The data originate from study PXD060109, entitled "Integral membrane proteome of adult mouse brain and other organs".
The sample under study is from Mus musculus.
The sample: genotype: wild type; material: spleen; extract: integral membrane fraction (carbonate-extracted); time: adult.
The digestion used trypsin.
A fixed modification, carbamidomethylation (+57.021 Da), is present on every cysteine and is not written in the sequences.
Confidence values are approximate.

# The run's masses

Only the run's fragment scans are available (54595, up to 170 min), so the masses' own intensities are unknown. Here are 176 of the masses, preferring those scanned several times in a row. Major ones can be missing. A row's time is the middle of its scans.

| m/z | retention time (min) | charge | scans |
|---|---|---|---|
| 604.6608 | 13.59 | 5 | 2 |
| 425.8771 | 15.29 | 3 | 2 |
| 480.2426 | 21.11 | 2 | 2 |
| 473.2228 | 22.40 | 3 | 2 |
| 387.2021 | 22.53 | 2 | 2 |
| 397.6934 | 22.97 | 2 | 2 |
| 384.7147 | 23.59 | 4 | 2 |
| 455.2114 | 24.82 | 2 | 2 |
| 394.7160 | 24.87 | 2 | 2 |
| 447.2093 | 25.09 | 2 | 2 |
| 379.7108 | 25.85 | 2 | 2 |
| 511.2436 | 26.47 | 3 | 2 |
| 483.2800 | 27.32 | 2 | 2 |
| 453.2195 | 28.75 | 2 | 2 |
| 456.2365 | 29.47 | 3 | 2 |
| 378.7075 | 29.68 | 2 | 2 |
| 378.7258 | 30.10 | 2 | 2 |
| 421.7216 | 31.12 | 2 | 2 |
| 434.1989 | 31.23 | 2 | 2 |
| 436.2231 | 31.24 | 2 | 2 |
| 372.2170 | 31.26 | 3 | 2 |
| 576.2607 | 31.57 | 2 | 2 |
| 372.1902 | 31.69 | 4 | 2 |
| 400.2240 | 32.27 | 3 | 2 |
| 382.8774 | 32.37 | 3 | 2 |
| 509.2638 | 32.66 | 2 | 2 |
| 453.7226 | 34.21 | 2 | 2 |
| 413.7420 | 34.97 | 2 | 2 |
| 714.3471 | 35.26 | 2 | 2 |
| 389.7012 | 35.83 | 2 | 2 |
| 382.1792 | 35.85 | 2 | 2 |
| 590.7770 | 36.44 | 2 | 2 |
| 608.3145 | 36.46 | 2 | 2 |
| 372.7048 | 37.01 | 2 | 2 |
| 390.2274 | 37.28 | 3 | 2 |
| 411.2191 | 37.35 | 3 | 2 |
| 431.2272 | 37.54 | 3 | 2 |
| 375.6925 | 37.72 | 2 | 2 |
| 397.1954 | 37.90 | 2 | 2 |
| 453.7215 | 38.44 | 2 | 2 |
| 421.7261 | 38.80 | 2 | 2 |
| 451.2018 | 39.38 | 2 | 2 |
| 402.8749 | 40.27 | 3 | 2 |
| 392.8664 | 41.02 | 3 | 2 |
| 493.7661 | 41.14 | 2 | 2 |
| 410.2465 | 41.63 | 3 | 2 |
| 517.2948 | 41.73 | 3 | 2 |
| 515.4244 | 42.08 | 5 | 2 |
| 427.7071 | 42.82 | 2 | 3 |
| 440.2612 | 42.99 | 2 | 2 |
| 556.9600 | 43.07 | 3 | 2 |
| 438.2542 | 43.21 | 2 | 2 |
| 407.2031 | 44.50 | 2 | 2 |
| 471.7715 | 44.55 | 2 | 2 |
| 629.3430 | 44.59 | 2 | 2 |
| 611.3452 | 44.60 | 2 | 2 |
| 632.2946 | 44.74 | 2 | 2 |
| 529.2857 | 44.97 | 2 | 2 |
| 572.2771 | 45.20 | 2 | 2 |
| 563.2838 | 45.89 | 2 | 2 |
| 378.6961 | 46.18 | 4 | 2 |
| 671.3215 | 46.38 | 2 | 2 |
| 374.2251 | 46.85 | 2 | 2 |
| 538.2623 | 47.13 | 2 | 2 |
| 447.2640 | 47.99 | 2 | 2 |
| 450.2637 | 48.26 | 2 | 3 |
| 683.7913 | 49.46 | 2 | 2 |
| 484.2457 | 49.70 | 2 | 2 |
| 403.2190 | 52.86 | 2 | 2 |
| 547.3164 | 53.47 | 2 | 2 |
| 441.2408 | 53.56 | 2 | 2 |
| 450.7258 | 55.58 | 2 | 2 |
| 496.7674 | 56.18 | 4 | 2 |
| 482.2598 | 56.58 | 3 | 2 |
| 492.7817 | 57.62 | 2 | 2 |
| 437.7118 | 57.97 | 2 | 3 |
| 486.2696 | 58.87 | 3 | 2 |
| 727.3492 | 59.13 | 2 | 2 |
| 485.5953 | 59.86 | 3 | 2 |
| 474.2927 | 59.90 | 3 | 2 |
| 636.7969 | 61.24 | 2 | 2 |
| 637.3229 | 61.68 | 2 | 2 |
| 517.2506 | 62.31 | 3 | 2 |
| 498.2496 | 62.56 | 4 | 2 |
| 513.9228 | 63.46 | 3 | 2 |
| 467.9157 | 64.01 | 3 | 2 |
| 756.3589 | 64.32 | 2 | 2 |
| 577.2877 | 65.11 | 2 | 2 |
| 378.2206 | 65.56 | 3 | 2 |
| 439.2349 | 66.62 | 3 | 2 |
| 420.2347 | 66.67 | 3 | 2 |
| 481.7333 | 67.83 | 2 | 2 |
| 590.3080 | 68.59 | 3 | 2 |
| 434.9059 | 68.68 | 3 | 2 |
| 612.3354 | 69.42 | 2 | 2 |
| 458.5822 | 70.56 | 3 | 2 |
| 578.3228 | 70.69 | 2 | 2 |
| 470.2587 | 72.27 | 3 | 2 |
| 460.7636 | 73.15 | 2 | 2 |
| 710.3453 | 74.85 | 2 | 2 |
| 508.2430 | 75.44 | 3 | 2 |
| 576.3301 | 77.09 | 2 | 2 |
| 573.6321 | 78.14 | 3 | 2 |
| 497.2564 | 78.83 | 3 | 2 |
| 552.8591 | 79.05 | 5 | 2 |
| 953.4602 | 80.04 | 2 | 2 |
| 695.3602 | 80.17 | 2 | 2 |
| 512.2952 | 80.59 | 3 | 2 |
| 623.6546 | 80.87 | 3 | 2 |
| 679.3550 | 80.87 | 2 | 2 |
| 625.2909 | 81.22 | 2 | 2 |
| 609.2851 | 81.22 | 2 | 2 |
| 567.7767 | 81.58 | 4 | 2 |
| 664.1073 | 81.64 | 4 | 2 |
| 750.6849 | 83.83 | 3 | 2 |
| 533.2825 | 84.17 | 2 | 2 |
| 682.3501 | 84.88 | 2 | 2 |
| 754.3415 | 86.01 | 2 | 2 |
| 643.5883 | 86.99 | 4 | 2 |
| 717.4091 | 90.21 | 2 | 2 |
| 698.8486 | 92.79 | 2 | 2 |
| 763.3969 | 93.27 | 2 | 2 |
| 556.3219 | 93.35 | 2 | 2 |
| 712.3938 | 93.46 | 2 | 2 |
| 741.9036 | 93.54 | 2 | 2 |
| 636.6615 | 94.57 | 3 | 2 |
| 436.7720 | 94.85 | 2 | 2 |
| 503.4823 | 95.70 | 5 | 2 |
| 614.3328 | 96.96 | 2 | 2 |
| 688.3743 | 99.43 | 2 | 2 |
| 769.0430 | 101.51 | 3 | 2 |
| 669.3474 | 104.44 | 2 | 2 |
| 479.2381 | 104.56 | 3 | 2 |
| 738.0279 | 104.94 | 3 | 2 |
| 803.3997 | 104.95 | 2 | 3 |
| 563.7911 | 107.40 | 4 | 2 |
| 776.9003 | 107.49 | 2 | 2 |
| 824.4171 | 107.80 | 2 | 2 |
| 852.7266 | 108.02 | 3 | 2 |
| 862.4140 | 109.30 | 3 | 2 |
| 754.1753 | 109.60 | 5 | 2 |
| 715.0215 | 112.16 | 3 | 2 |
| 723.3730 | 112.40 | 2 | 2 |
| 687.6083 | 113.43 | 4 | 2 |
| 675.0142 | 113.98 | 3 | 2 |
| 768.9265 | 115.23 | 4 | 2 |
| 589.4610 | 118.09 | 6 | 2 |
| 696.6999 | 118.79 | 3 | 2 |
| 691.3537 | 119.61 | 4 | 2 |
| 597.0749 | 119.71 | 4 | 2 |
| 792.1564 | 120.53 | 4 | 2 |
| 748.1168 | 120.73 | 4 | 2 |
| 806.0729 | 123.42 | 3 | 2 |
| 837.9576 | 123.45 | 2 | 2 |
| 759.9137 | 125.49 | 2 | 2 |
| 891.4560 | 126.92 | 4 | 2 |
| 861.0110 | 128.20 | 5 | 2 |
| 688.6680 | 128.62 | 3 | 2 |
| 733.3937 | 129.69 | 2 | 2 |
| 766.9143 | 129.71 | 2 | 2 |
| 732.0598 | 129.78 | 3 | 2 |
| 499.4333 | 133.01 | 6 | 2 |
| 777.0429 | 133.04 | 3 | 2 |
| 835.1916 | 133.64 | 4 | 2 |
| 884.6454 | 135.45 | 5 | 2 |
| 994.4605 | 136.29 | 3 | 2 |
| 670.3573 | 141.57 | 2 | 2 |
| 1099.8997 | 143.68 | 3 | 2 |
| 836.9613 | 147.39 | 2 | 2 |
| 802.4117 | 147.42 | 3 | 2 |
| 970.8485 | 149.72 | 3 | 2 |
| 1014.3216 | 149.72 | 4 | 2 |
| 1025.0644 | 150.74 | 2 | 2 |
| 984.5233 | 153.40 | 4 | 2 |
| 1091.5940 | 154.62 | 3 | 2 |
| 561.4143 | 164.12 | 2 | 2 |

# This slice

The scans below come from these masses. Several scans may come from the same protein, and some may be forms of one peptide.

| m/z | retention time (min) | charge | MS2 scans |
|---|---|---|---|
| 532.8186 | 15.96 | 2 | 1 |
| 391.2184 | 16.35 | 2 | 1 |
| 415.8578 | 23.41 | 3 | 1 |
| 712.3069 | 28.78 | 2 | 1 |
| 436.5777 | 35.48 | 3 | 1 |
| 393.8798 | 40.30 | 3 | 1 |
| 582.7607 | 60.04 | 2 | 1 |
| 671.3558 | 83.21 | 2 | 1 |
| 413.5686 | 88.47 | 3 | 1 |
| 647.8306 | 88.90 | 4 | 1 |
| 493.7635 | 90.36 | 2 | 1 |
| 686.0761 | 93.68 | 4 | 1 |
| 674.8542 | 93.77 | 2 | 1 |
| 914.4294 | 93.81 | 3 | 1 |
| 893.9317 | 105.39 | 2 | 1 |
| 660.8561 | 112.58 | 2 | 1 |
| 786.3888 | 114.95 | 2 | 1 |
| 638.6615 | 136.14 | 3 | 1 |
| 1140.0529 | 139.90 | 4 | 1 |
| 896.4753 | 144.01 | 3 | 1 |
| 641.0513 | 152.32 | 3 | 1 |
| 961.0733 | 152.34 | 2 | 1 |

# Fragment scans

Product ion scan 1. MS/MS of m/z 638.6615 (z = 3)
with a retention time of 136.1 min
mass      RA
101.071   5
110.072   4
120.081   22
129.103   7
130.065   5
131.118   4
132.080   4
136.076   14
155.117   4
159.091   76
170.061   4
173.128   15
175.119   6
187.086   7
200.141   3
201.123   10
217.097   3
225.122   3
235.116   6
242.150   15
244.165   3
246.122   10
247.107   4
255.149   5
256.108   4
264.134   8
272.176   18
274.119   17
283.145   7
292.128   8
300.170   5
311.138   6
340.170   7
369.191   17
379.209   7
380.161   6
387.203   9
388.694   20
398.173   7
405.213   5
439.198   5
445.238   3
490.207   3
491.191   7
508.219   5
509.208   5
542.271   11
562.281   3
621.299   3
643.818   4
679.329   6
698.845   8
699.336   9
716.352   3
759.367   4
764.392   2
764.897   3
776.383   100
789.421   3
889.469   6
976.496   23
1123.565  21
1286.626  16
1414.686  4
Peptide: LSWIQYFSIPHYGFR
Posterior probability: 99%
Source protein: ATP-binding cassette sub-family G member 3 (Abcg3, Q99P81)
Peak labels:
| m/z | ion |
|---|---|
| 101.071 | immonium Q |
| 110.072 | immonium H |
| 120.081 | immonium F |
| 136.076 | immonium Y |
| 159.091 | immonium W |
| 173.128 | a2 |
| 175.119 | y1 |
| 201.123 | b2 |
| 235.116 | internal PH |
| 242.150 | internal IQ |
| 246.122 | internal SW-CO |
| 256.108 | internal SW-H2O |
| 264.134 | internal QY-CO |
| 272.176 | internal WI-CO |
| 274.119 | internal SW |
| 283.145 | internal YF-CO |
| 292.128 | internal QY |
| 300.170 | internal WI |
| 311.138 | internal YF |
| 340.170 | y5^2 |
| 369.191 | b3-H2O |
| 379.209 | y3 |
| 380.161 | internal YFS-H2O |
| 387.203 | b3 |
| 388.694 | y6^2 |
| 398.173 | internal YFS |
| 405.213 | internal IQY |
| 439.198 | internal QYF |
| 445.238 | y7^2 |
| 542.271 | y4 |
| 562.281 | y9^2 |
| 643.818 | y10^2 |
| 679.329 | y5 |
| 698.845 | y11-H2O^2 |
| 699.336 | y11-NH3^2 |
| 764.392 | y12^2 |
| 764.897 | y12^2 M+1 |
| 776.383 | y6 |
| 889.469 | y7 |
| 976.496 | y8 |
| 1123.565 | y9 |
| 1286.626 | y10 |
| 1414.686 | y11 |

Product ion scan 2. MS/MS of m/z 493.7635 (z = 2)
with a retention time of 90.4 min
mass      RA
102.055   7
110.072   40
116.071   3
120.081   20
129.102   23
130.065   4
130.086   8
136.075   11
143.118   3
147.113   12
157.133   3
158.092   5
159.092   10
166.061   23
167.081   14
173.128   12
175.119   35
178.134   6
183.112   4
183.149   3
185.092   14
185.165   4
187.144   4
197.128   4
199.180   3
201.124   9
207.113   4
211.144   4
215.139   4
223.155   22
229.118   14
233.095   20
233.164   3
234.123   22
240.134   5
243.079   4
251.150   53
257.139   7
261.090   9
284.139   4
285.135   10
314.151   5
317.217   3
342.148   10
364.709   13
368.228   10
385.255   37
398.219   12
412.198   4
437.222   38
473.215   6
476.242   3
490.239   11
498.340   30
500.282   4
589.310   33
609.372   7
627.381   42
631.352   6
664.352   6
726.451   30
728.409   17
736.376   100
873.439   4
Peptide: LHFVWER
Posterior probability: 99%
Source protein: Alpha-1,6-mannosyl-glycoprotein 2-beta-N-acetylglucosaminyltransferase (Mgat2, Q921V5)
Peak labels:
| m/z | ion |
|---|---|
| 102.055 | immonium E |
| 110.072 | immonium H |
| 120.081 | immonium F |
| 158.092 | y1-NH3 |
| 159.092 | immonium W |
| 175.119 | y1 |
| 223.155 | a2 |
| 251.150 | b2 |
| 257.139 | internal HF-CO |
| 285.135 | internal HF |
| 398.219 | b3 |
| 437.222 | y6^2 |
| 473.215 | y3-NH3 |
| 490.239 | y3 |
| 589.310 | y4 |
| 736.376 | y5 |
| 873.439 | y6 |

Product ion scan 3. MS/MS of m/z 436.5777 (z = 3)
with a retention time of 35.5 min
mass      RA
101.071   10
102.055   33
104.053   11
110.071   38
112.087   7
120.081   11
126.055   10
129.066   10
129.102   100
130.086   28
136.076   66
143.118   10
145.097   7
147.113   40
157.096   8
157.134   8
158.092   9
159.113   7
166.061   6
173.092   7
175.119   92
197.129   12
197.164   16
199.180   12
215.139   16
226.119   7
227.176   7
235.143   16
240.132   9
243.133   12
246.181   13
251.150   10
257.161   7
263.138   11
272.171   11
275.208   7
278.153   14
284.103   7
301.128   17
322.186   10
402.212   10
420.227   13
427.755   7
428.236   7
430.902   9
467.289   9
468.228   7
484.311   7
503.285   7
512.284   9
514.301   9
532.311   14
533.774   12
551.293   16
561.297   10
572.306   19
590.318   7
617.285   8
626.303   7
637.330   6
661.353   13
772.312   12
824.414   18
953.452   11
Peptide: KILEYEEQKK
Posterior probability: 99%
Source protein: DENN domain-containing protein 2D (Dennd2d, Q91VV4)
Peak labels:
| m/z | ion |
|---|---|
| 101.071 | immonium Q |
| 102.055 | immonium E |
| 129.102 | y1-H2O |
| 130.086 | y1-NH3 |
| 136.076 | immonium Y |
| 147.113 | y1 |
| 275.208 | y2 |
| 430.902 | precursor-NH3^3 |
| 467.289 | b4-NH3 |
| 468.228 | y7-H2O^2 |
| 484.311 | b4 |
| 514.301 | y4-H2O |
| 532.311 | y4 |
| 533.774 | y8^2 |
| 572.306 | b9-H2O^2 |
| 590.318 | y9^2 |
| 661.353 | y5 |
| 824.414 | y6 |
| 953.452 | y7 |

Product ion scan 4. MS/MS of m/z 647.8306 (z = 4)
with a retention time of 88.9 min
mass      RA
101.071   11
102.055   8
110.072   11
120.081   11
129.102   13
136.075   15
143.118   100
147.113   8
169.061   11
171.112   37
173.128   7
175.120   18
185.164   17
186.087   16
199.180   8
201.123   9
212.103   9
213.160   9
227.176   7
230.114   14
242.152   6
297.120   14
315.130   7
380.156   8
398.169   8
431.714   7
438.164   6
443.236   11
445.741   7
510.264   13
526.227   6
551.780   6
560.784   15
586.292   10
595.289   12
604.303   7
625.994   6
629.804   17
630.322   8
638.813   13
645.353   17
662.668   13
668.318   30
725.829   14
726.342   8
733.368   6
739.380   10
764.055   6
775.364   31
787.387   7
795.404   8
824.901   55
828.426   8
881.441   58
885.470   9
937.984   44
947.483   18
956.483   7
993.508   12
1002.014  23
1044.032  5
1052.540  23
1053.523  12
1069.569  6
Peptide: AVEGQTQLLVVDKETDEELCRR
Posterior probability: 99%
Source protein: Na(+)/H(+) exchange regulatory cofactor NHE-RF2 (Nherf2, Q9JHL1)
Peak labels:
| m/z | ion |
|---|---|
| 101.071 | immonium Q |
| 102.055 | immonium E |
| 143.118 | a2 |
| 171.112 | b2 |
| 175.120 | y1 |
| 185.164 | internal LV-CO |
| 186.087 | internal GQ |
| 199.180 | internal LL-CO |
| 212.103 | internal QT-H2O |
| 213.160 | internal LV |
| 227.176 | internal LL |
| 230.114 | internal QT |
| 242.152 | internal QL |
| 297.120 | internal EGQ-H2O |
| 315.130 | internal EGQ |
| 431.714 | y6^2 |
| 586.292 | b6 |
| 668.318 | y10^2 |
| 725.829 | y11^2 |
| 733.368 | y5 |
| 775.364 | y12^2 |
| 824.901 | y13^2 |
| 881.441 | y14^2 |
| 937.984 | y15^2 |
| 993.508 | y16-NH3^2 |
| 1002.014 | y16^2 |
| 1044.032 | y17-NH3^2 |
| 1052.540 | y17^2 |

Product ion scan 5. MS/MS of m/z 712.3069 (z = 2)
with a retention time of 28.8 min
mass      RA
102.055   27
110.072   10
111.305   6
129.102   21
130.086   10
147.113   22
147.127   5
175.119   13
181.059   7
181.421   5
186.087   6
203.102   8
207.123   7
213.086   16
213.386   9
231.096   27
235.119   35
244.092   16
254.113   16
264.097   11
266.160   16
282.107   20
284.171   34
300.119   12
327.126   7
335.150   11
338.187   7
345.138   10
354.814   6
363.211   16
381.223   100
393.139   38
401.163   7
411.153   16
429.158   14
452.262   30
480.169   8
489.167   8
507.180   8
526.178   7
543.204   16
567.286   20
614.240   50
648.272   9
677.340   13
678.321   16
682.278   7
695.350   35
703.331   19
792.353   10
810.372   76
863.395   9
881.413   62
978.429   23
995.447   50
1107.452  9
Peptide: (-17.03)-QSTENADQDAPHK
Posterior probability: 99%
Source protein: Protein O-mannosyl-transferase TMTC3 (Tmtc3, Q8BRH0)
Peak labels:
| m/z | ion |
|---|---|
| 102.055 | immonium E |
| 110.072 | immonium H |
| 129.102 | y1-H2O |
| 130.086 | y1-NH3 |
| 147.113 | y1 |
| 181.059 | b2-H2O |
| 186.087 | internal NA |
| 203.102 | internal TE-CO |
| 207.123 | internal PH-CO |
| 213.086 | internal TE-H2O |
| 231.096 | internal TE |
| 235.119 | internal PH |
| 244.092 | internal EN |
| 266.160 | y2-H2O |
| 282.107 | b3-H2O |
| 284.171 | y2 |
| 300.119 | b3 |
| 345.138 | internal TEN |
| 363.211 | y3-H2O |
| 381.223 | y3 |
| 401.163 | a4 |
| 411.153 | b4-H2O |
| 429.158 | b4 |
| 452.262 | y4 |
| 526.178 | b5-NH3 |
| 543.204 | b5 |
| 567.286 | y5 |
| 614.240 | b6 |
| 648.272 | y12-NH3^2 |
| 677.340 | y6-H2O |
| 678.321 | y6-NH3 |
| 695.350 | y6 |
| 792.353 | y7-H2O |
| 810.372 | y7 |
| 863.395 | y8-H2O |
| 881.413 | y8 |
| 978.429 | y9-NH3 |
| 995.447 | y9 |

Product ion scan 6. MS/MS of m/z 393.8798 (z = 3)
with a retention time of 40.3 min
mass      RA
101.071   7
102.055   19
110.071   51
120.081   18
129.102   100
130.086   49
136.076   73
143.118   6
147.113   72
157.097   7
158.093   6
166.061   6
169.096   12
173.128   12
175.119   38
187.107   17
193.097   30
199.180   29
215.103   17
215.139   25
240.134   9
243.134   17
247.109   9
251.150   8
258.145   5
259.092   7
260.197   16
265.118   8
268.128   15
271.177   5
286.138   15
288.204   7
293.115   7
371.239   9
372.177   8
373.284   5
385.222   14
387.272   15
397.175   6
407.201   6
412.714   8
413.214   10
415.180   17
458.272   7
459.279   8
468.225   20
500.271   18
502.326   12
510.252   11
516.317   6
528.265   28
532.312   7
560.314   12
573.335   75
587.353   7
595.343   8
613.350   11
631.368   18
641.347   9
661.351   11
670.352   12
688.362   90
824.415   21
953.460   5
Relative to scan 3, the neutral mass is about 128.09 Da lighter. Recurring here: that scan's y1, y4, y5, y6 and y7.
Peptide: ILEYEEQKK
Posterior probability: 99%
Source protein: DENN domain-containing protein 2D (Dennd2d, Q91VV4)
Peak labels:
| m/z | ion |
|---|---|
| 101.071 | immonium Q |
| 102.055 | immonium E |
| 129.102 | y1-H2O |
| 130.086 | y1-NH3 |
| 136.076 | immonium Y |
| 147.113 | y1 |
| 199.180 | a2 |
| 258.145 | y4-NH3^2 |
| 412.714 | y6^2 |
| 468.225 | y7-H2O^2 |
| 532.312 | y4 |
| 661.351 | y5 |
| 824.415 | y6 |
| 953.460 | y7 |

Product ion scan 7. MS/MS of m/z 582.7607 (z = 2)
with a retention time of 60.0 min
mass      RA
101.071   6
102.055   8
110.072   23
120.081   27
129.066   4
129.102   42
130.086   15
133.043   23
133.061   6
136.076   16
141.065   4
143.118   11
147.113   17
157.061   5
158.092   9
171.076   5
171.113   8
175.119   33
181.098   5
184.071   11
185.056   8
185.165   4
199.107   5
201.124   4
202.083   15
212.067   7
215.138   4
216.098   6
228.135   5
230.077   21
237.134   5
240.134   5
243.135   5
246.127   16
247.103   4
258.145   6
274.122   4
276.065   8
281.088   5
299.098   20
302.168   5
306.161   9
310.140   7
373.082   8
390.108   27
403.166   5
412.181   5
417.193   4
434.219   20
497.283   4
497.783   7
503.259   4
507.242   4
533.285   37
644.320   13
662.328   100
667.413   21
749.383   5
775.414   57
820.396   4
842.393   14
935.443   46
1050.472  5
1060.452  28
Peptide: NDCIEVQMR
Posterior probability: 99%
Source protein: ATP-binding cassette sub-family G member 3 (Abcg3, Q99P81)
Peak labels:
| m/z | ion |
|---|---|
| 101.071 | immonium Q |
| 102.055 | immonium E |
| 133.043 | immonium C(cam) |
| 158.092 | y1-NH3 |
| 175.119 | y1 |
| 202.083 | a2 |
| 212.067 | b2-H2O |
| 215.138 | internal IE-CO |
| 228.135 | internal VQ |
| 230.077 | b2 |
| 243.135 | internal IE |
| 246.127 | internal CI-CO |
| 274.122 | internal CI |
| 276.065 | internal DC |
| 306.161 | y2 |
| 373.082 | b3-NH3 |
| 390.108 | b3 |
| 403.166 | internal CIE |
| 417.193 | y3-NH3 |
| 434.219 | y3 |
| 533.285 | y4 |
| 644.320 | y5-H2O |
| 662.328 | y5 |
| 775.414 | y6 |
| 935.443 | y7 |
| 1050.472 | y8 |

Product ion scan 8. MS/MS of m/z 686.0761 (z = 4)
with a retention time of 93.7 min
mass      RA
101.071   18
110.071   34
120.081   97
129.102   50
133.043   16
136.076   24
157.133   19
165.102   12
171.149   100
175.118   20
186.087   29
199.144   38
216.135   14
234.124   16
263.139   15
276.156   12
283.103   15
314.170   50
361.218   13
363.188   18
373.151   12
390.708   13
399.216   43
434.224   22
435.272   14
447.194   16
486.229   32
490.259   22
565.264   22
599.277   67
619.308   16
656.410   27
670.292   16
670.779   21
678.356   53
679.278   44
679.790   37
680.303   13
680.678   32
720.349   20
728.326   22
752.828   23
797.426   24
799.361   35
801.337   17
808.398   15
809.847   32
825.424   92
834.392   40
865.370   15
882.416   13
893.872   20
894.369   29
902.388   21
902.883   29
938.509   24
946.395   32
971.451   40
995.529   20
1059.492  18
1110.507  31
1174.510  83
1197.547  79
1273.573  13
Peptide: ALLHNEFLGQNFCPEHNTEEVSR
Posterior probability: 99%
Source protein: ATP-binding cassette sub-family G member 3 (Abcg3, Q99P81)
Peak labels:
| m/z | ion |
|---|---|
| 101.071 | immonium Q |
| 110.071 | immonium H |
| 120.081 | immonium F |
| 133.043 | immonium C(cam) |
| 157.133 | a2 |
| 175.118 | y1 |
| 186.087 | internal GQ |
| 361.218 | y3 |
| 435.272 | b4 |
| 447.194 | internal GQNF |
| 486.229 | y8^2 |
| 490.259 | y4 |
| 599.277 | y10^2 |
| 619.308 | y5 |
| 670.292 | y11-H2O^2 |
| 670.779 | y11-NH3^2 |
| 678.356 | b6 |
| 720.349 | y6 |
| 752.828 | y12^2 |
| 797.426 | a7 |
| 801.337 | y13-NH3^2 |
| 808.398 | b7-NH3 |
| 809.847 | y13^2 |
| 825.424 | b7 |
| 834.392 | y7 |
| 865.370 | y14-NH3^2 |
| 893.872 | y15-NH3^2 |
| 894.369 | y15-NH3^2 M+1 |
| 902.388 | y15^2 |
| 902.883 | y15^2 M+1 |
| 938.509 | b8 |
| 971.451 | y8 |
| 995.529 | b9 |
| 1197.547 | y10 |

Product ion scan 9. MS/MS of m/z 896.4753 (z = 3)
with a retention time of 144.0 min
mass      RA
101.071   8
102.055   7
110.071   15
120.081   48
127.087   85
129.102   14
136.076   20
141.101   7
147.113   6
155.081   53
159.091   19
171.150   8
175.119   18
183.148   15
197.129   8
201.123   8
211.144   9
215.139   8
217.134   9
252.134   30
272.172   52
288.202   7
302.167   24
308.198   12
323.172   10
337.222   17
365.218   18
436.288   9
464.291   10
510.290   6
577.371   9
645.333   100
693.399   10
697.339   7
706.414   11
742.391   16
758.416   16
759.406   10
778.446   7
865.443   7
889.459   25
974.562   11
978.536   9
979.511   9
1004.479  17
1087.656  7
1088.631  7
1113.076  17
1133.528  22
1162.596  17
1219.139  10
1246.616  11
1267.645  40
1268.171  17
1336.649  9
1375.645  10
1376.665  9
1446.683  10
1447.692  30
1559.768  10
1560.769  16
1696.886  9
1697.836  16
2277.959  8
Peptide: GPPIVLEATLHLAEIEDMLPFEPR
Posterior probability: 99%
Source protein: Inactive tyrosine-protein kinase 7 (Ptk7, Q8BKG3)
Peak labels:
| m/z | ion |
|---|---|
| 102.055 | immonium E |
| 110.071 | immonium H |
| 120.081 | immonium F |
| 127.087 | a2 |
| 155.081 | b2 |
| 175.119 | y1 |
| 183.148 | internal PI-CO |
| 197.129 | internal TL-H2O |
| 211.144 | internal PI |
| 215.139 | internal TL |
| 252.134 | b3 |
| 272.172 | y2 |
| 308.198 | internal PPI |
| 323.172 | y5^2 |
| 337.222 | a4 |
| 365.218 | b4 |
| 464.291 | b5 |
| 577.371 | b6 |
| 645.333 | y5 |
| 706.414 | b7 |
| 758.416 | y6 |
| 889.459 | y7 |
| 1004.479 | y8 |
| 1133.528 | y9 |
| 1246.616 | y10 |
| 1375.645 | y11 |
| 1446.683 | y12 |
| 1559.768 | y13 |
| 1560.769 | y13 M+1 |

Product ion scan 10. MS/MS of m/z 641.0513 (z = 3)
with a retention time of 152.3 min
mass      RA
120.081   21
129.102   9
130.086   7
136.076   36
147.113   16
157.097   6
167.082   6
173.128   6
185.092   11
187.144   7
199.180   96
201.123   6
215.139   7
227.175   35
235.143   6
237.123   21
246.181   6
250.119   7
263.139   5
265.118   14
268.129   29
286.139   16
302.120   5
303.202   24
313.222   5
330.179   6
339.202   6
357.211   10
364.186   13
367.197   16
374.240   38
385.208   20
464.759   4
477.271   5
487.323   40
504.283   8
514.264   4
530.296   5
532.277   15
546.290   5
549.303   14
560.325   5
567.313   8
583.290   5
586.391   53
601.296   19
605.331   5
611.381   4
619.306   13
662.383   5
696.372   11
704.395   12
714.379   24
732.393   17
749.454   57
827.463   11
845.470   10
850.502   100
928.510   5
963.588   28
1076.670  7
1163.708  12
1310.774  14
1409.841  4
Peptide: LLPSTVFSLITYVIAGVK
Posterior probability: 99%
Source protein: ATP-binding cassette sub-family G member 3 (Abcg3, Q99P81)
Peak labels:
| m/z | ion |
|---|---|
| 120.081 | immonium F |
| 129.102 | y1-H2O |
| 130.086 | y1-NH3 |
| 136.076 | immonium Y |
| 147.113 | y1 |
| 157.097 | internal GV |
| 167.082 | internal PS-H2O |
| 173.128 | internal TV-CO |
| 185.092 | internal PS |
| 187.144 | internal IT-CO |
| 199.180 | a2 |
| 201.123 | internal TV |
| 215.139 | internal IT |
| 227.175 | b2 |
| 235.143 | internal YV-CO |
| 237.123 | internal TY-CO |
| 246.181 | y2 |
| 263.139 | internal YV |
| 265.118 | internal TY |
| 268.129 | internal PST-H2O |
| 286.139 | internal PST |
| 303.202 | y3 |
| 357.211 | y4-NH3 |
| 364.186 | internal TYV |
| 374.240 | y4 |
| 385.208 | internal PSTV |
| 477.271 | internal ITYV |
| 487.323 | y5 |
| 532.277 | internal PSTVF |
| 586.391 | y6 |
| 611.381 | b6 |
| 619.306 | internal PSTVFS |
| 749.454 | y7 |
| 827.463 | b8-H2O |
| 845.470 | b8 |
| 850.502 | y8 |
| 963.588 | y9 |
| 1076.670 | y10 |
| 1163.708 | y11 |
| 1310.774 | y12 |
| 1409.841 | y13 |

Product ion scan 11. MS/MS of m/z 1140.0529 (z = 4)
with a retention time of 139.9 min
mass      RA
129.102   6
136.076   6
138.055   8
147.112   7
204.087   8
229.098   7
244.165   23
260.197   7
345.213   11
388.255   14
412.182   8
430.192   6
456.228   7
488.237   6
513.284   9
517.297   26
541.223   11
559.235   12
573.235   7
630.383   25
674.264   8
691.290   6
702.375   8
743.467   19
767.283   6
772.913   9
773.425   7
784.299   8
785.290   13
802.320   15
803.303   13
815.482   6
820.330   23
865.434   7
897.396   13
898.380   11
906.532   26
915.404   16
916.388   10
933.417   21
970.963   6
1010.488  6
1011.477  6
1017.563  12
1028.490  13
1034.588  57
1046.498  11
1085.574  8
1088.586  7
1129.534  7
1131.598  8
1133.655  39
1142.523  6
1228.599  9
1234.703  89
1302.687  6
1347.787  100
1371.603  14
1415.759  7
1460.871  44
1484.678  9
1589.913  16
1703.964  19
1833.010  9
Peptide: VGETTPDKLFTLIEVECLGACVNAPMVQINDNYYEDLTPK
Posterior probability: 90%
Source protein: NADH dehydrogenase [ubiquinone] flavoprotein 2, mitochondrial (Ndufv2, Q9D6J6)
Peak labels:
| m/z | ion |
|---|---|
| 129.102 | a2 |
| 136.076 | immonium Y |
| 147.112 | y1 |
| 244.165 | y2 |
| 345.213 | y3 |
| 488.237 | b5 |
| 702.375 | y6 |
| 772.913 | b14^2 |
| 865.434 | y7 |
| 1010.488 | y8-H2O |
| 1011.477 | y8-NH3 |
| 1028.490 | y8 |
| 1142.523 | y9 |
| 1302.687 | b12 |
| 1371.603 | y11 |
| 1415.759 | b13 |
| 1484.678 | y12 |
Likely interfering peptide: TTGSTENEILTVQYLLEQIK [z=2] - y2 260.197, y3 388.255, y4 517.297, y5 630.383, b7 691.290, y6 743.467, b8 820.330, y7 906.532, b9 933.417, y8 1034.588, b10 1046.498, y9 1133.655, y10 1234.703, y11 1347.787, y12 1460.871, y13 1589.913, y14 1703.964

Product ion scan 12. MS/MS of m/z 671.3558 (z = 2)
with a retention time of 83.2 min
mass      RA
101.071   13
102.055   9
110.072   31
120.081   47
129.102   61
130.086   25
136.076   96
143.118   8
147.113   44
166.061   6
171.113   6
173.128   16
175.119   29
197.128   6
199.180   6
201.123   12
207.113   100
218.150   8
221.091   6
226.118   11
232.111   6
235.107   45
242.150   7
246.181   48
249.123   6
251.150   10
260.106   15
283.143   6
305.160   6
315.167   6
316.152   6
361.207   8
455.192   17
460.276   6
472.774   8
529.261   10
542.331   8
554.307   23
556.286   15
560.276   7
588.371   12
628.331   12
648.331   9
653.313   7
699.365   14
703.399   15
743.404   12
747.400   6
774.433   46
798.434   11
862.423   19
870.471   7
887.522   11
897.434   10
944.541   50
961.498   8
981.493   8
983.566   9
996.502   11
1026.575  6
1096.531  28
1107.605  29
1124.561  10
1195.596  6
Peptide: SFYGIADKVDVK
Posterior probability: 99%
Source protein: Alpha-1,6-mannosyl-glycoprotein 2-beta-N-acetylglucosaminyltransferase (Mgat2, Q921V5)
Peak labels:
| m/z | ion |
|---|---|
| 120.081 | immonium F |
| 129.102 | y1-H2O |
| 130.086 | y1-NH3 |
| 136.076 | immonium Y |
| 143.118 | internal GI-CO |
| 147.113 | y1 |
| 171.113 | internal GI |
| 207.113 | a2 |
| 221.091 | internal YG |
| 235.107 | b2 |
| 242.150 | internal GIA |
| 246.181 | y2 |
| 315.167 | internal ADK |
| 361.207 | y3 |
| 455.192 | b4 |
| 460.276 | y4 |
| 472.774 | y9^2 |
| 554.307 | y10^2 |
| 588.371 | y5 |
| 703.399 | y6 |
| 774.433 | y7 |
| 887.522 | y8 |
| 944.541 | y9 |
| 1096.531 | b10 |
| 1107.605 | y10 |
| 1195.596 | b11 |

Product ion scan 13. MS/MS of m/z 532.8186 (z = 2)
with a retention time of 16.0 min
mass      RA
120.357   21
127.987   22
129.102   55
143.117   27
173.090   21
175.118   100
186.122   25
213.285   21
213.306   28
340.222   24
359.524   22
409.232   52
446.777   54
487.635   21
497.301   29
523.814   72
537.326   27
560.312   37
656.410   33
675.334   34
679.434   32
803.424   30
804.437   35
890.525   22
Peptide: unknown

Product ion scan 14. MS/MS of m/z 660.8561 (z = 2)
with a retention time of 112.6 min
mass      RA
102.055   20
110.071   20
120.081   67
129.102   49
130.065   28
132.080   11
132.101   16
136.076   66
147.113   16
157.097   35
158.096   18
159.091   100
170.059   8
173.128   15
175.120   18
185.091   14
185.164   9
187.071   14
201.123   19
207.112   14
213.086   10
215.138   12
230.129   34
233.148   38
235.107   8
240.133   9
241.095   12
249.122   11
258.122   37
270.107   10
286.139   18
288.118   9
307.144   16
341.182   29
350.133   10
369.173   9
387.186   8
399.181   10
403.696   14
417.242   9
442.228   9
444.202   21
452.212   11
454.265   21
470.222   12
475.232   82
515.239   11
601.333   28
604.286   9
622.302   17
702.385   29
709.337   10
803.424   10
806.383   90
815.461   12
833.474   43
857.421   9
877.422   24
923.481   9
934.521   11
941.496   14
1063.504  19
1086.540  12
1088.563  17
Peptide: VGETTPDKLFTL
Posterior probability: 99%
Source protein: NADH dehydrogenase [ubiquinone] flavoprotein 2, mitochondrial (Ndufv2, Q9D6J6)
Peak labels:
| m/z | ion |
|---|---|
| 102.055 | immonium E |
| 120.081 | immonium F |
| 129.102 | a2 |
| 132.101 | y1 |
| 157.097 | b2 |
| 215.138 | y2-H2O |
| 233.148 | y2 |
| 270.107 | internal GET-H2O |
| 286.139 | b3 |
| 288.118 | internal GET |
| 341.182 | internal PDK |
| 369.173 | b4-H2O |
| 387.186 | b4 |
| 417.242 | y7^2 |
| 442.228 | internal TPDK |
| 454.265 | internal PDKL |
| 470.222 | b5-H2O |
| 601.333 | internal PDKLF |
| 702.385 | internal PDKLFT |
| 815.461 | y7-H2O |
| 833.474 | y7 |
| 923.481 | b9-H2O |
| 934.521 | y8 |
| 941.496 | b9 |
| 1088.563 | b10 |

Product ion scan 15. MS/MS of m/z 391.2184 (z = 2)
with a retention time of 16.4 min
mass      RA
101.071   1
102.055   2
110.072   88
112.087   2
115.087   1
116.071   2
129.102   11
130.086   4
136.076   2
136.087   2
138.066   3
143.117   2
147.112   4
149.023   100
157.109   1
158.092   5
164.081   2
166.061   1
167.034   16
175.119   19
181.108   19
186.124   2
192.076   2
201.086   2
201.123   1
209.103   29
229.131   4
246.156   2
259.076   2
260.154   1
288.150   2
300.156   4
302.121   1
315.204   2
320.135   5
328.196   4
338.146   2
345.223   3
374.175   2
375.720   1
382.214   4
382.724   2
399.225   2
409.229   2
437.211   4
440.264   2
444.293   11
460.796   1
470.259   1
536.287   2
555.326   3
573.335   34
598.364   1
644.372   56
Peptide: HAEVVAR
Posterior probability: 99%
Source protein: Na(+)/H(+) exchange regulatory cofactor NHE-RF2 (Nherf2, Q9JHL1)
Peak labels:
| m/z | ion |
|---|---|
| 102.055 | immonium E |
| 110.072 | immonium H |
| 112.087 | immonium R-NH3 |
| 157.109 | y1-H2O |
| 158.092 | y1-NH3 |
| 175.119 | y1 |
| 181.108 | a2 |
| 201.086 | internal AE |
| 209.103 | b2 |
| 229.131 | y2-NH3 |
| 246.156 | y2 |
| 300.156 | internal AEV |
| 320.135 | b3-H2O |
| 328.196 | y3-NH3 |
| 338.146 | b3 |
| 345.223 | y3 |
| 382.214 | precursor-H2O^2 |
| 399.225 | internal AEVV |
| 437.211 | b4 |
| 444.293 | y4 |
| 536.287 | b5 |
| 555.326 | y5-H2O |
| 573.335 | y5 |
| 644.372 | y6 |

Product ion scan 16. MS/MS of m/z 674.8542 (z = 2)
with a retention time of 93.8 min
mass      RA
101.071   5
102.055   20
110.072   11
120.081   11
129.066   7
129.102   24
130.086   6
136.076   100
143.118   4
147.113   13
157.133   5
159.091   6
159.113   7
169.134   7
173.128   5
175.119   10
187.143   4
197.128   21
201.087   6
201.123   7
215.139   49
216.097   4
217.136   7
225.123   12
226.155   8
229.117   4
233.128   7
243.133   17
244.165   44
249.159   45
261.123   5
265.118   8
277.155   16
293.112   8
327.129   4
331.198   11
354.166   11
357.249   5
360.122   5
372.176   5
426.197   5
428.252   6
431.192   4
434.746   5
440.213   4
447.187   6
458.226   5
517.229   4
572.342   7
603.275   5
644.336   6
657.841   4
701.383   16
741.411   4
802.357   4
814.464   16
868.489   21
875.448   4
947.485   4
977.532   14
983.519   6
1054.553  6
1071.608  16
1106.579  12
Peptide: EIEYLENTLPK
Posterior probability: 99%
Source protein: L-selectin (Sell, P18337)
Peak labels:
| m/z | ion |
|---|---|
| 102.055 | a1 |
| 129.102 | y1-H2O |
| 130.086 | y1-NH3 |
| 136.076 | immonium Y |
| 147.113 | y1 |
| 215.139 | a2 |
| 216.097 | internal NT |
| 225.123 | b2-H2O |
| 226.155 | y2-H2O |
| 243.133 | b2 |
| 244.165 | y2 |
| 249.159 | internal YL-CO |
| 265.118 | internal EY-CO |
| 277.155 | internal YL |
| 293.112 | internal EY |
| 354.166 | b3-H2O |
| 357.249 | y3 |
| 372.176 | b3 |
| 458.226 | internal LENT |
| 517.229 | b4-H2O |
| 572.342 | y5 |
| 701.383 | y6 |
| 814.464 | y7 |
| 977.532 | y8 |
| 1106.579 | y9 |

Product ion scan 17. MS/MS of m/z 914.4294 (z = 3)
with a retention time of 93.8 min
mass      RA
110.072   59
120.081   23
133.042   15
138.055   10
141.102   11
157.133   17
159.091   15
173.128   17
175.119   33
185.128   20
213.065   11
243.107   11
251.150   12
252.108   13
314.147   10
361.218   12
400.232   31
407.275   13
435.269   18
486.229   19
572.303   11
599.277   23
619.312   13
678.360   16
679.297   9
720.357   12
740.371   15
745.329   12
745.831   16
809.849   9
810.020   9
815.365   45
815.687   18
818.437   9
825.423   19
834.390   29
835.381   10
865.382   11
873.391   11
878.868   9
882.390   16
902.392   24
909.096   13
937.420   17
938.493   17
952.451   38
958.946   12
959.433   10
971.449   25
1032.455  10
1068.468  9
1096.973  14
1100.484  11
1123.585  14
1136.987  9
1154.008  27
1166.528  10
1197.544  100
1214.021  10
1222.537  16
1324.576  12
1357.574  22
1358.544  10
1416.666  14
Same neutral mass as scan 8, at another charge and at about the same time. Shared peaks include scan 8's y6, y7, y8, y8^2, y10, y10^2, y13^2 and y15^2.
Peptide: ALLHNEFLGQNFCPEHNTEEVSR
Posterior probability: 99%
Source protein: ATP-binding cassette sub-family G member 3 (Abcg3, Q99P81)
Peak labels:
| m/z | ion |
|---|---|
| 110.072 | immonium H |
| 120.081 | immonium F |
| 133.042 | immonium C(cam) |
| 157.133 | a2 |
| 175.119 | y1 |
| 185.128 | b2 |
| 243.107 | internal QN |
| 251.150 | internal LH |
| 252.108 | internal HN |
| 361.218 | y3 |
| 407.275 | a4 |
| 435.269 | b4 |
| 486.229 | y8^2 |
| 599.277 | y10^2 |
| 619.312 | y5 |
| 678.360 | b6 |
| 679.297 | y11^2 |
| 720.357 | y6 |
| 809.849 | y13^2 |
| 825.423 | b7 |
| 834.390 | y7 |
| 902.392 | y15^2 |
| 938.493 | b8 |
| 958.946 | y16^2 |
| 971.449 | y8 |
| 1032.455 | y17^2 |
| 1096.973 | y18^2 |
| 1100.484 | y9 |
| 1123.585 | b10 |
| 1154.008 | y19^2 |
| 1197.544 | y10 |
| 1214.021 | y20-NH3^2 |
| 1222.537 | y20^2 |
| 1357.574 | y11 |

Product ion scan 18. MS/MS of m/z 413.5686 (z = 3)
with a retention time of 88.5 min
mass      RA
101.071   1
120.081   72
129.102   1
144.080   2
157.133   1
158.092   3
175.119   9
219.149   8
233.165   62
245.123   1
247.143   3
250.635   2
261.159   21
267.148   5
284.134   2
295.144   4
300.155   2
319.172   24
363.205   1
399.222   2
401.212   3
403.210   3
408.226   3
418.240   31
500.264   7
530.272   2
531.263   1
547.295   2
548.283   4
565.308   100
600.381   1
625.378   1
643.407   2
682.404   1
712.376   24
Peptide: VAEVLQVPPMR
Posterior probability: 90%
Source protein: NADH dehydrogenase [ubiquinone] flavoprotein 2, mitochondrial (Ndufv2, Q9D6J6)
Peak labels:
| m/z | ion |
|---|---|
| 101.071 | immonium Q |
| 158.092 | y1-NH3 |
| 175.119 | y1 |
| 250.635 | y4^2 |
| 300.155 | b3 |
| 399.222 | b4 |
| 403.210 | y3 |
| 500.264 | y4 |
Likely interfering peptide: LFFVGSR [z=2] - b2 261.159, y3 319.172, b3 408.226, y4 418.240, y5 565.308, y6 712.376

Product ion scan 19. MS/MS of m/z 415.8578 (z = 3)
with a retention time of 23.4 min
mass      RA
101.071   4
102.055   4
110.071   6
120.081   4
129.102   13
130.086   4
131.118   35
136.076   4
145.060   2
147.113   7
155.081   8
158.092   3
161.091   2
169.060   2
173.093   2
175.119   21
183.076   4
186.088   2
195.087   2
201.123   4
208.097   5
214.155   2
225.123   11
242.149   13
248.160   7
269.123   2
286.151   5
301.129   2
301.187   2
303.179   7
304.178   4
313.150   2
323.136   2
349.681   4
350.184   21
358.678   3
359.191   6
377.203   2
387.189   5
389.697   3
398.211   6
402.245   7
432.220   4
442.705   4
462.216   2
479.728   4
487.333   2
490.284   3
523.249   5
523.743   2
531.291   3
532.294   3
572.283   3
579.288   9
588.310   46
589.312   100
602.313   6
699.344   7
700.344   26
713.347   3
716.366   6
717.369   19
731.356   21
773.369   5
Peptide: EASGQGHFQER
Posterior probability: 98%
Source protein: DENN domain-containing protein 2D (Dennd2d, Q91VV4)
Peak labels:
| m/z | ion |
|---|---|
| 101.071 | immonium Q |
| 102.055 | a1 |
| 110.071 | immonium H |
| 120.081 | immonium F |
| 158.092 | y1-NH3 |
| 173.093 | a2 |
| 175.119 | y1 |
| 183.076 | b2-H2O |
| 286.151 | y2-H2O |
| 358.678 | y5^2 |
| 387.189 | y6^2 |
| 432.220 | y3 |
| 442.705 | y7-NH3^2 |
| 479.728 | y8^2 |
| 523.249 | y9^2 |
| 579.288 | y4 |
| 773.369 | y6 |

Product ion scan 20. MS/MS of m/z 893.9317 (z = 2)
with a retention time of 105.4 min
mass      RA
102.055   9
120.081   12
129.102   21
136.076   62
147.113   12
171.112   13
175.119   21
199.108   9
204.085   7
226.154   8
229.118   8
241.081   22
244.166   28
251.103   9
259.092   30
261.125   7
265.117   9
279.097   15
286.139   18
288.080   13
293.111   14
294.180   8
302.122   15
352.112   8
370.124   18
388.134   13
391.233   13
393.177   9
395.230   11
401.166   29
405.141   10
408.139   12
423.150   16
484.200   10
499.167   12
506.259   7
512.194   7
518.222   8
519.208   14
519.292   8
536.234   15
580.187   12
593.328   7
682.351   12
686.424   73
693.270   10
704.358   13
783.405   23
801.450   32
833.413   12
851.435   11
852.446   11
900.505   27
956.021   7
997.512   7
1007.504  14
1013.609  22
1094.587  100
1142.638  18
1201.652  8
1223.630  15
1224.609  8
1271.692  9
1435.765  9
Peptide: LGDDYEPTITYQFPK
Posterior probability: 99%
Source protein: DENN domain-containing protein 2D (Dennd2d, Q91VV4)
Peak labels:
| m/z | ion |
|---|---|
| 102.055 | immonium E |
| 120.081 | immonium F |
| 129.102 | y1-H2O |
| 136.076 | immonium Y |
| 147.113 | y1 |
| 171.112 | b2 |
| 226.154 | y2-H2O |
| 244.166 | y2 |
| 286.139 | b3 |
| 288.080 | internal GDD |
| 391.233 | y3 |
| 393.177 | internal TYQ |
| 401.166 | b4 |
| 408.139 | internal DYE |
| 506.259 | internal ITYQ |
| 519.292 | y4 |
| 682.351 | y5 |
| 693.270 | b6 |
| 704.358 | internal PTITYQ |
| 783.405 | y6 |
| 1094.587 | y9 |
| 1223.630 | y10 |

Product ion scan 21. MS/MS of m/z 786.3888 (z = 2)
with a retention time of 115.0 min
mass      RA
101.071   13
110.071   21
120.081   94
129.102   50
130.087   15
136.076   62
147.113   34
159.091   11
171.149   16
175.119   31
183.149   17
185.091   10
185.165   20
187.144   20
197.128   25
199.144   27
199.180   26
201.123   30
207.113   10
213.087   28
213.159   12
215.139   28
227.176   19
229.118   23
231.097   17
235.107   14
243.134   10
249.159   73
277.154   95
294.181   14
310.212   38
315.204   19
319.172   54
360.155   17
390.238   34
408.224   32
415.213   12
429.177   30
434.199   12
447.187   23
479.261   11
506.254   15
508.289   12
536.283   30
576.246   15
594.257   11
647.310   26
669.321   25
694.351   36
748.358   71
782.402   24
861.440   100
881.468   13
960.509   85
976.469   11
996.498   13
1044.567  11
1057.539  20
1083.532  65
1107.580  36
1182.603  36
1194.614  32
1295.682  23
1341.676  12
Peptide: ETFSFVLTNVDGSR
Posterior probability: 99%
Source protein: DENN domain-containing protein 2D (Dennd2d, Q91VV4)
Peak labels:
| m/z | ion |
|---|---|
| 120.081 | immonium F |
| 175.119 | y1 |
| 213.087 | b2-H2O |
| 231.097 | b2 |
| 319.172 | y3 |
| 360.155 | b3-H2O |
| 434.199 | y4 |
| 447.187 | b4-H2O |
| 594.257 | b5-H2O |
| 647.310 | y6 |
| 748.358 | y7 |
| 861.440 | y8 |
| 960.509 | y9 |
| 1107.580 | y10 |
| 1194.614 | y11 |
| 1341.676 | y12 |

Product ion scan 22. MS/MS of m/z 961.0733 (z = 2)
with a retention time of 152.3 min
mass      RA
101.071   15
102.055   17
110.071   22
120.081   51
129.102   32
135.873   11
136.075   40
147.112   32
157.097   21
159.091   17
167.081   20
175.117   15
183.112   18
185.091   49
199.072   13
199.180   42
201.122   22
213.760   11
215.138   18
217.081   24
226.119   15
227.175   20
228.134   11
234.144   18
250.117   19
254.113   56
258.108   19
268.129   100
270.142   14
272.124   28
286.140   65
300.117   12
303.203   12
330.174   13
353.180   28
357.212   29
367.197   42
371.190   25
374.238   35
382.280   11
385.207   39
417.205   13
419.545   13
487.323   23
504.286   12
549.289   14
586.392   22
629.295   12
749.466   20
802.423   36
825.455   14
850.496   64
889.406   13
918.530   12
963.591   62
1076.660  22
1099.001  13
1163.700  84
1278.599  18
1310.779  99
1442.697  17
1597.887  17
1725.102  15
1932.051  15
The same neutral mass as scan 10, in a different charge state and at about the same time. The peaks in common include scan 10's y5, y6, y7, y8, y9, y10, y11 and y12.
Peptide: LLPSTVFSLITYVIAGVK
Posterior probability: 99%
Source protein: ATP-binding cassette sub-family G member 3 (Abcg3, Q99P81)
Peak labels:
| m/z | ion |
|---|---|
| 120.081 | immonium F |
| 129.102 | y1-H2O |
| 136.075 | immonium Y |
| 147.112 | y1 |
| 199.180 | a2 |
| 227.175 | b2 |
| 228.134 | internal AGV |
| 268.129 | internal PST-H2O |
| 286.140 | internal PST |
| 303.203 | y3 |
| 357.212 | y4-NH3 |
| 374.238 | y4 |
| 385.207 | internal PSTV |
| 487.323 | y5 |
| 586.392 | y6 |
| 749.466 | y7 |
| 850.496 | y8 |
| 963.591 | y9 |
| 1076.660 | y10 |
| 1163.700 | y11 |
| 1310.779 | y12 |

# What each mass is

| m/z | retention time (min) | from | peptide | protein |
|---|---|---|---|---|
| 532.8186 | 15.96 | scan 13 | unassigned | - |
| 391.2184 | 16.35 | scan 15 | HAEVVAR | Nherf2 |
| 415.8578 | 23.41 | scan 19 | EASGQGHFQER | Dennd2d |
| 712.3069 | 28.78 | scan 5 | (-17.03)-QSTENADQDAPHK | Tmtc3 |
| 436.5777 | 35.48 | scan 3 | KILEYEEQKK | Dennd2d |
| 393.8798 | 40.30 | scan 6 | ILEYEEQKK | Dennd2d |
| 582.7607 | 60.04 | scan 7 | NDCIEVQMR | Abcg3 |
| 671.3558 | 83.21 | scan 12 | SFYGIADKVDVK | Mgat2 |
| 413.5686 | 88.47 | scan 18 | VAEVLQVPPMR | Ndufv2 |
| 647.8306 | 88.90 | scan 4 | AVEGQTQLLVVDKETDEELCRR | Nherf2 |
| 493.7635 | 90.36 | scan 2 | LHFVWER | Mgat2 |
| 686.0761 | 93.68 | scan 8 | ALLHNEFLGQNFCPEHNTEEVSR | Abcg3 |
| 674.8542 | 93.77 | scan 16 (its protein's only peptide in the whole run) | EIEYLENTLPK | Sell (rests on one peptide) |
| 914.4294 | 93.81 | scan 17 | ALLHNEFLGQNFCPEHNTEEVSR | Abcg3 |
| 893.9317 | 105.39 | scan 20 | LGDDYEPTITYQFPK | Dennd2d |
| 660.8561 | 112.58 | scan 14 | VGETTPDKLFTL | Ndufv2 |
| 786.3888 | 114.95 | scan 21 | ETFSFVLTNVDGSR | Dennd2d |
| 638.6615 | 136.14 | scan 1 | LSWIQYFSIPHYGFR | Abcg3 |
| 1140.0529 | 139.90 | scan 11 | VGETTPDKLFTLIEVECLGACVNAPMVQINDNYYEDLTPK | Ndufv2 |
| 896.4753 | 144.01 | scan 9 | GPPIVLEATLHLAEIEDMLPFEPR | Ptk7 |
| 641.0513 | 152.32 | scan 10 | LLPSTVFSLITYVIAGVK | Abcg3 |
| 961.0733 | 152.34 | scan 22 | LLPSTVFSLITYVIAGVK | Abcg3 |

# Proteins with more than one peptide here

- Scans 1, 7, 8, 10, 17 and 22: 4 peptides of ATP-binding cassette sub-family G member 3 (Abcg3, Q99P81). These scans cover residues 410-418, 475-492 and 557-594 of its 650 residues.
- Scans 2 and 12: 2 peptides of Alpha-1,6-mannosyl-glycoprotein 2-beta-N-acetylglucosaminyltransferase (Mgat2, Q921V5). These scans cover residues 233-239 and 294-305 of its 442 residues.
- Scans 3, 6, 19, 20 and 21: 5 peptides of DENN domain-containing protein 2D (Dennd2d, Q91VV4). These scans cover residues 67-81, 120-133, 397-407 and 452-461 of its 469 residues.
- Scans 4 and 15: 2 peptides of Na(+)/H(+) exchange regulatory cofactor NHE-RF2 (Nherf2, Q9JHL1). These scans cover residues 78-99 and 209-215 of its 337 residues.
- Scans 11, 14 and 18: 3 peptides of NADH dehydrogenase [ubiquinone] flavoprotein 2, mitochondrial (Ndufv2, Q9D6J6). These scans cover residues 100-110 and 159-198 of its 248 residues.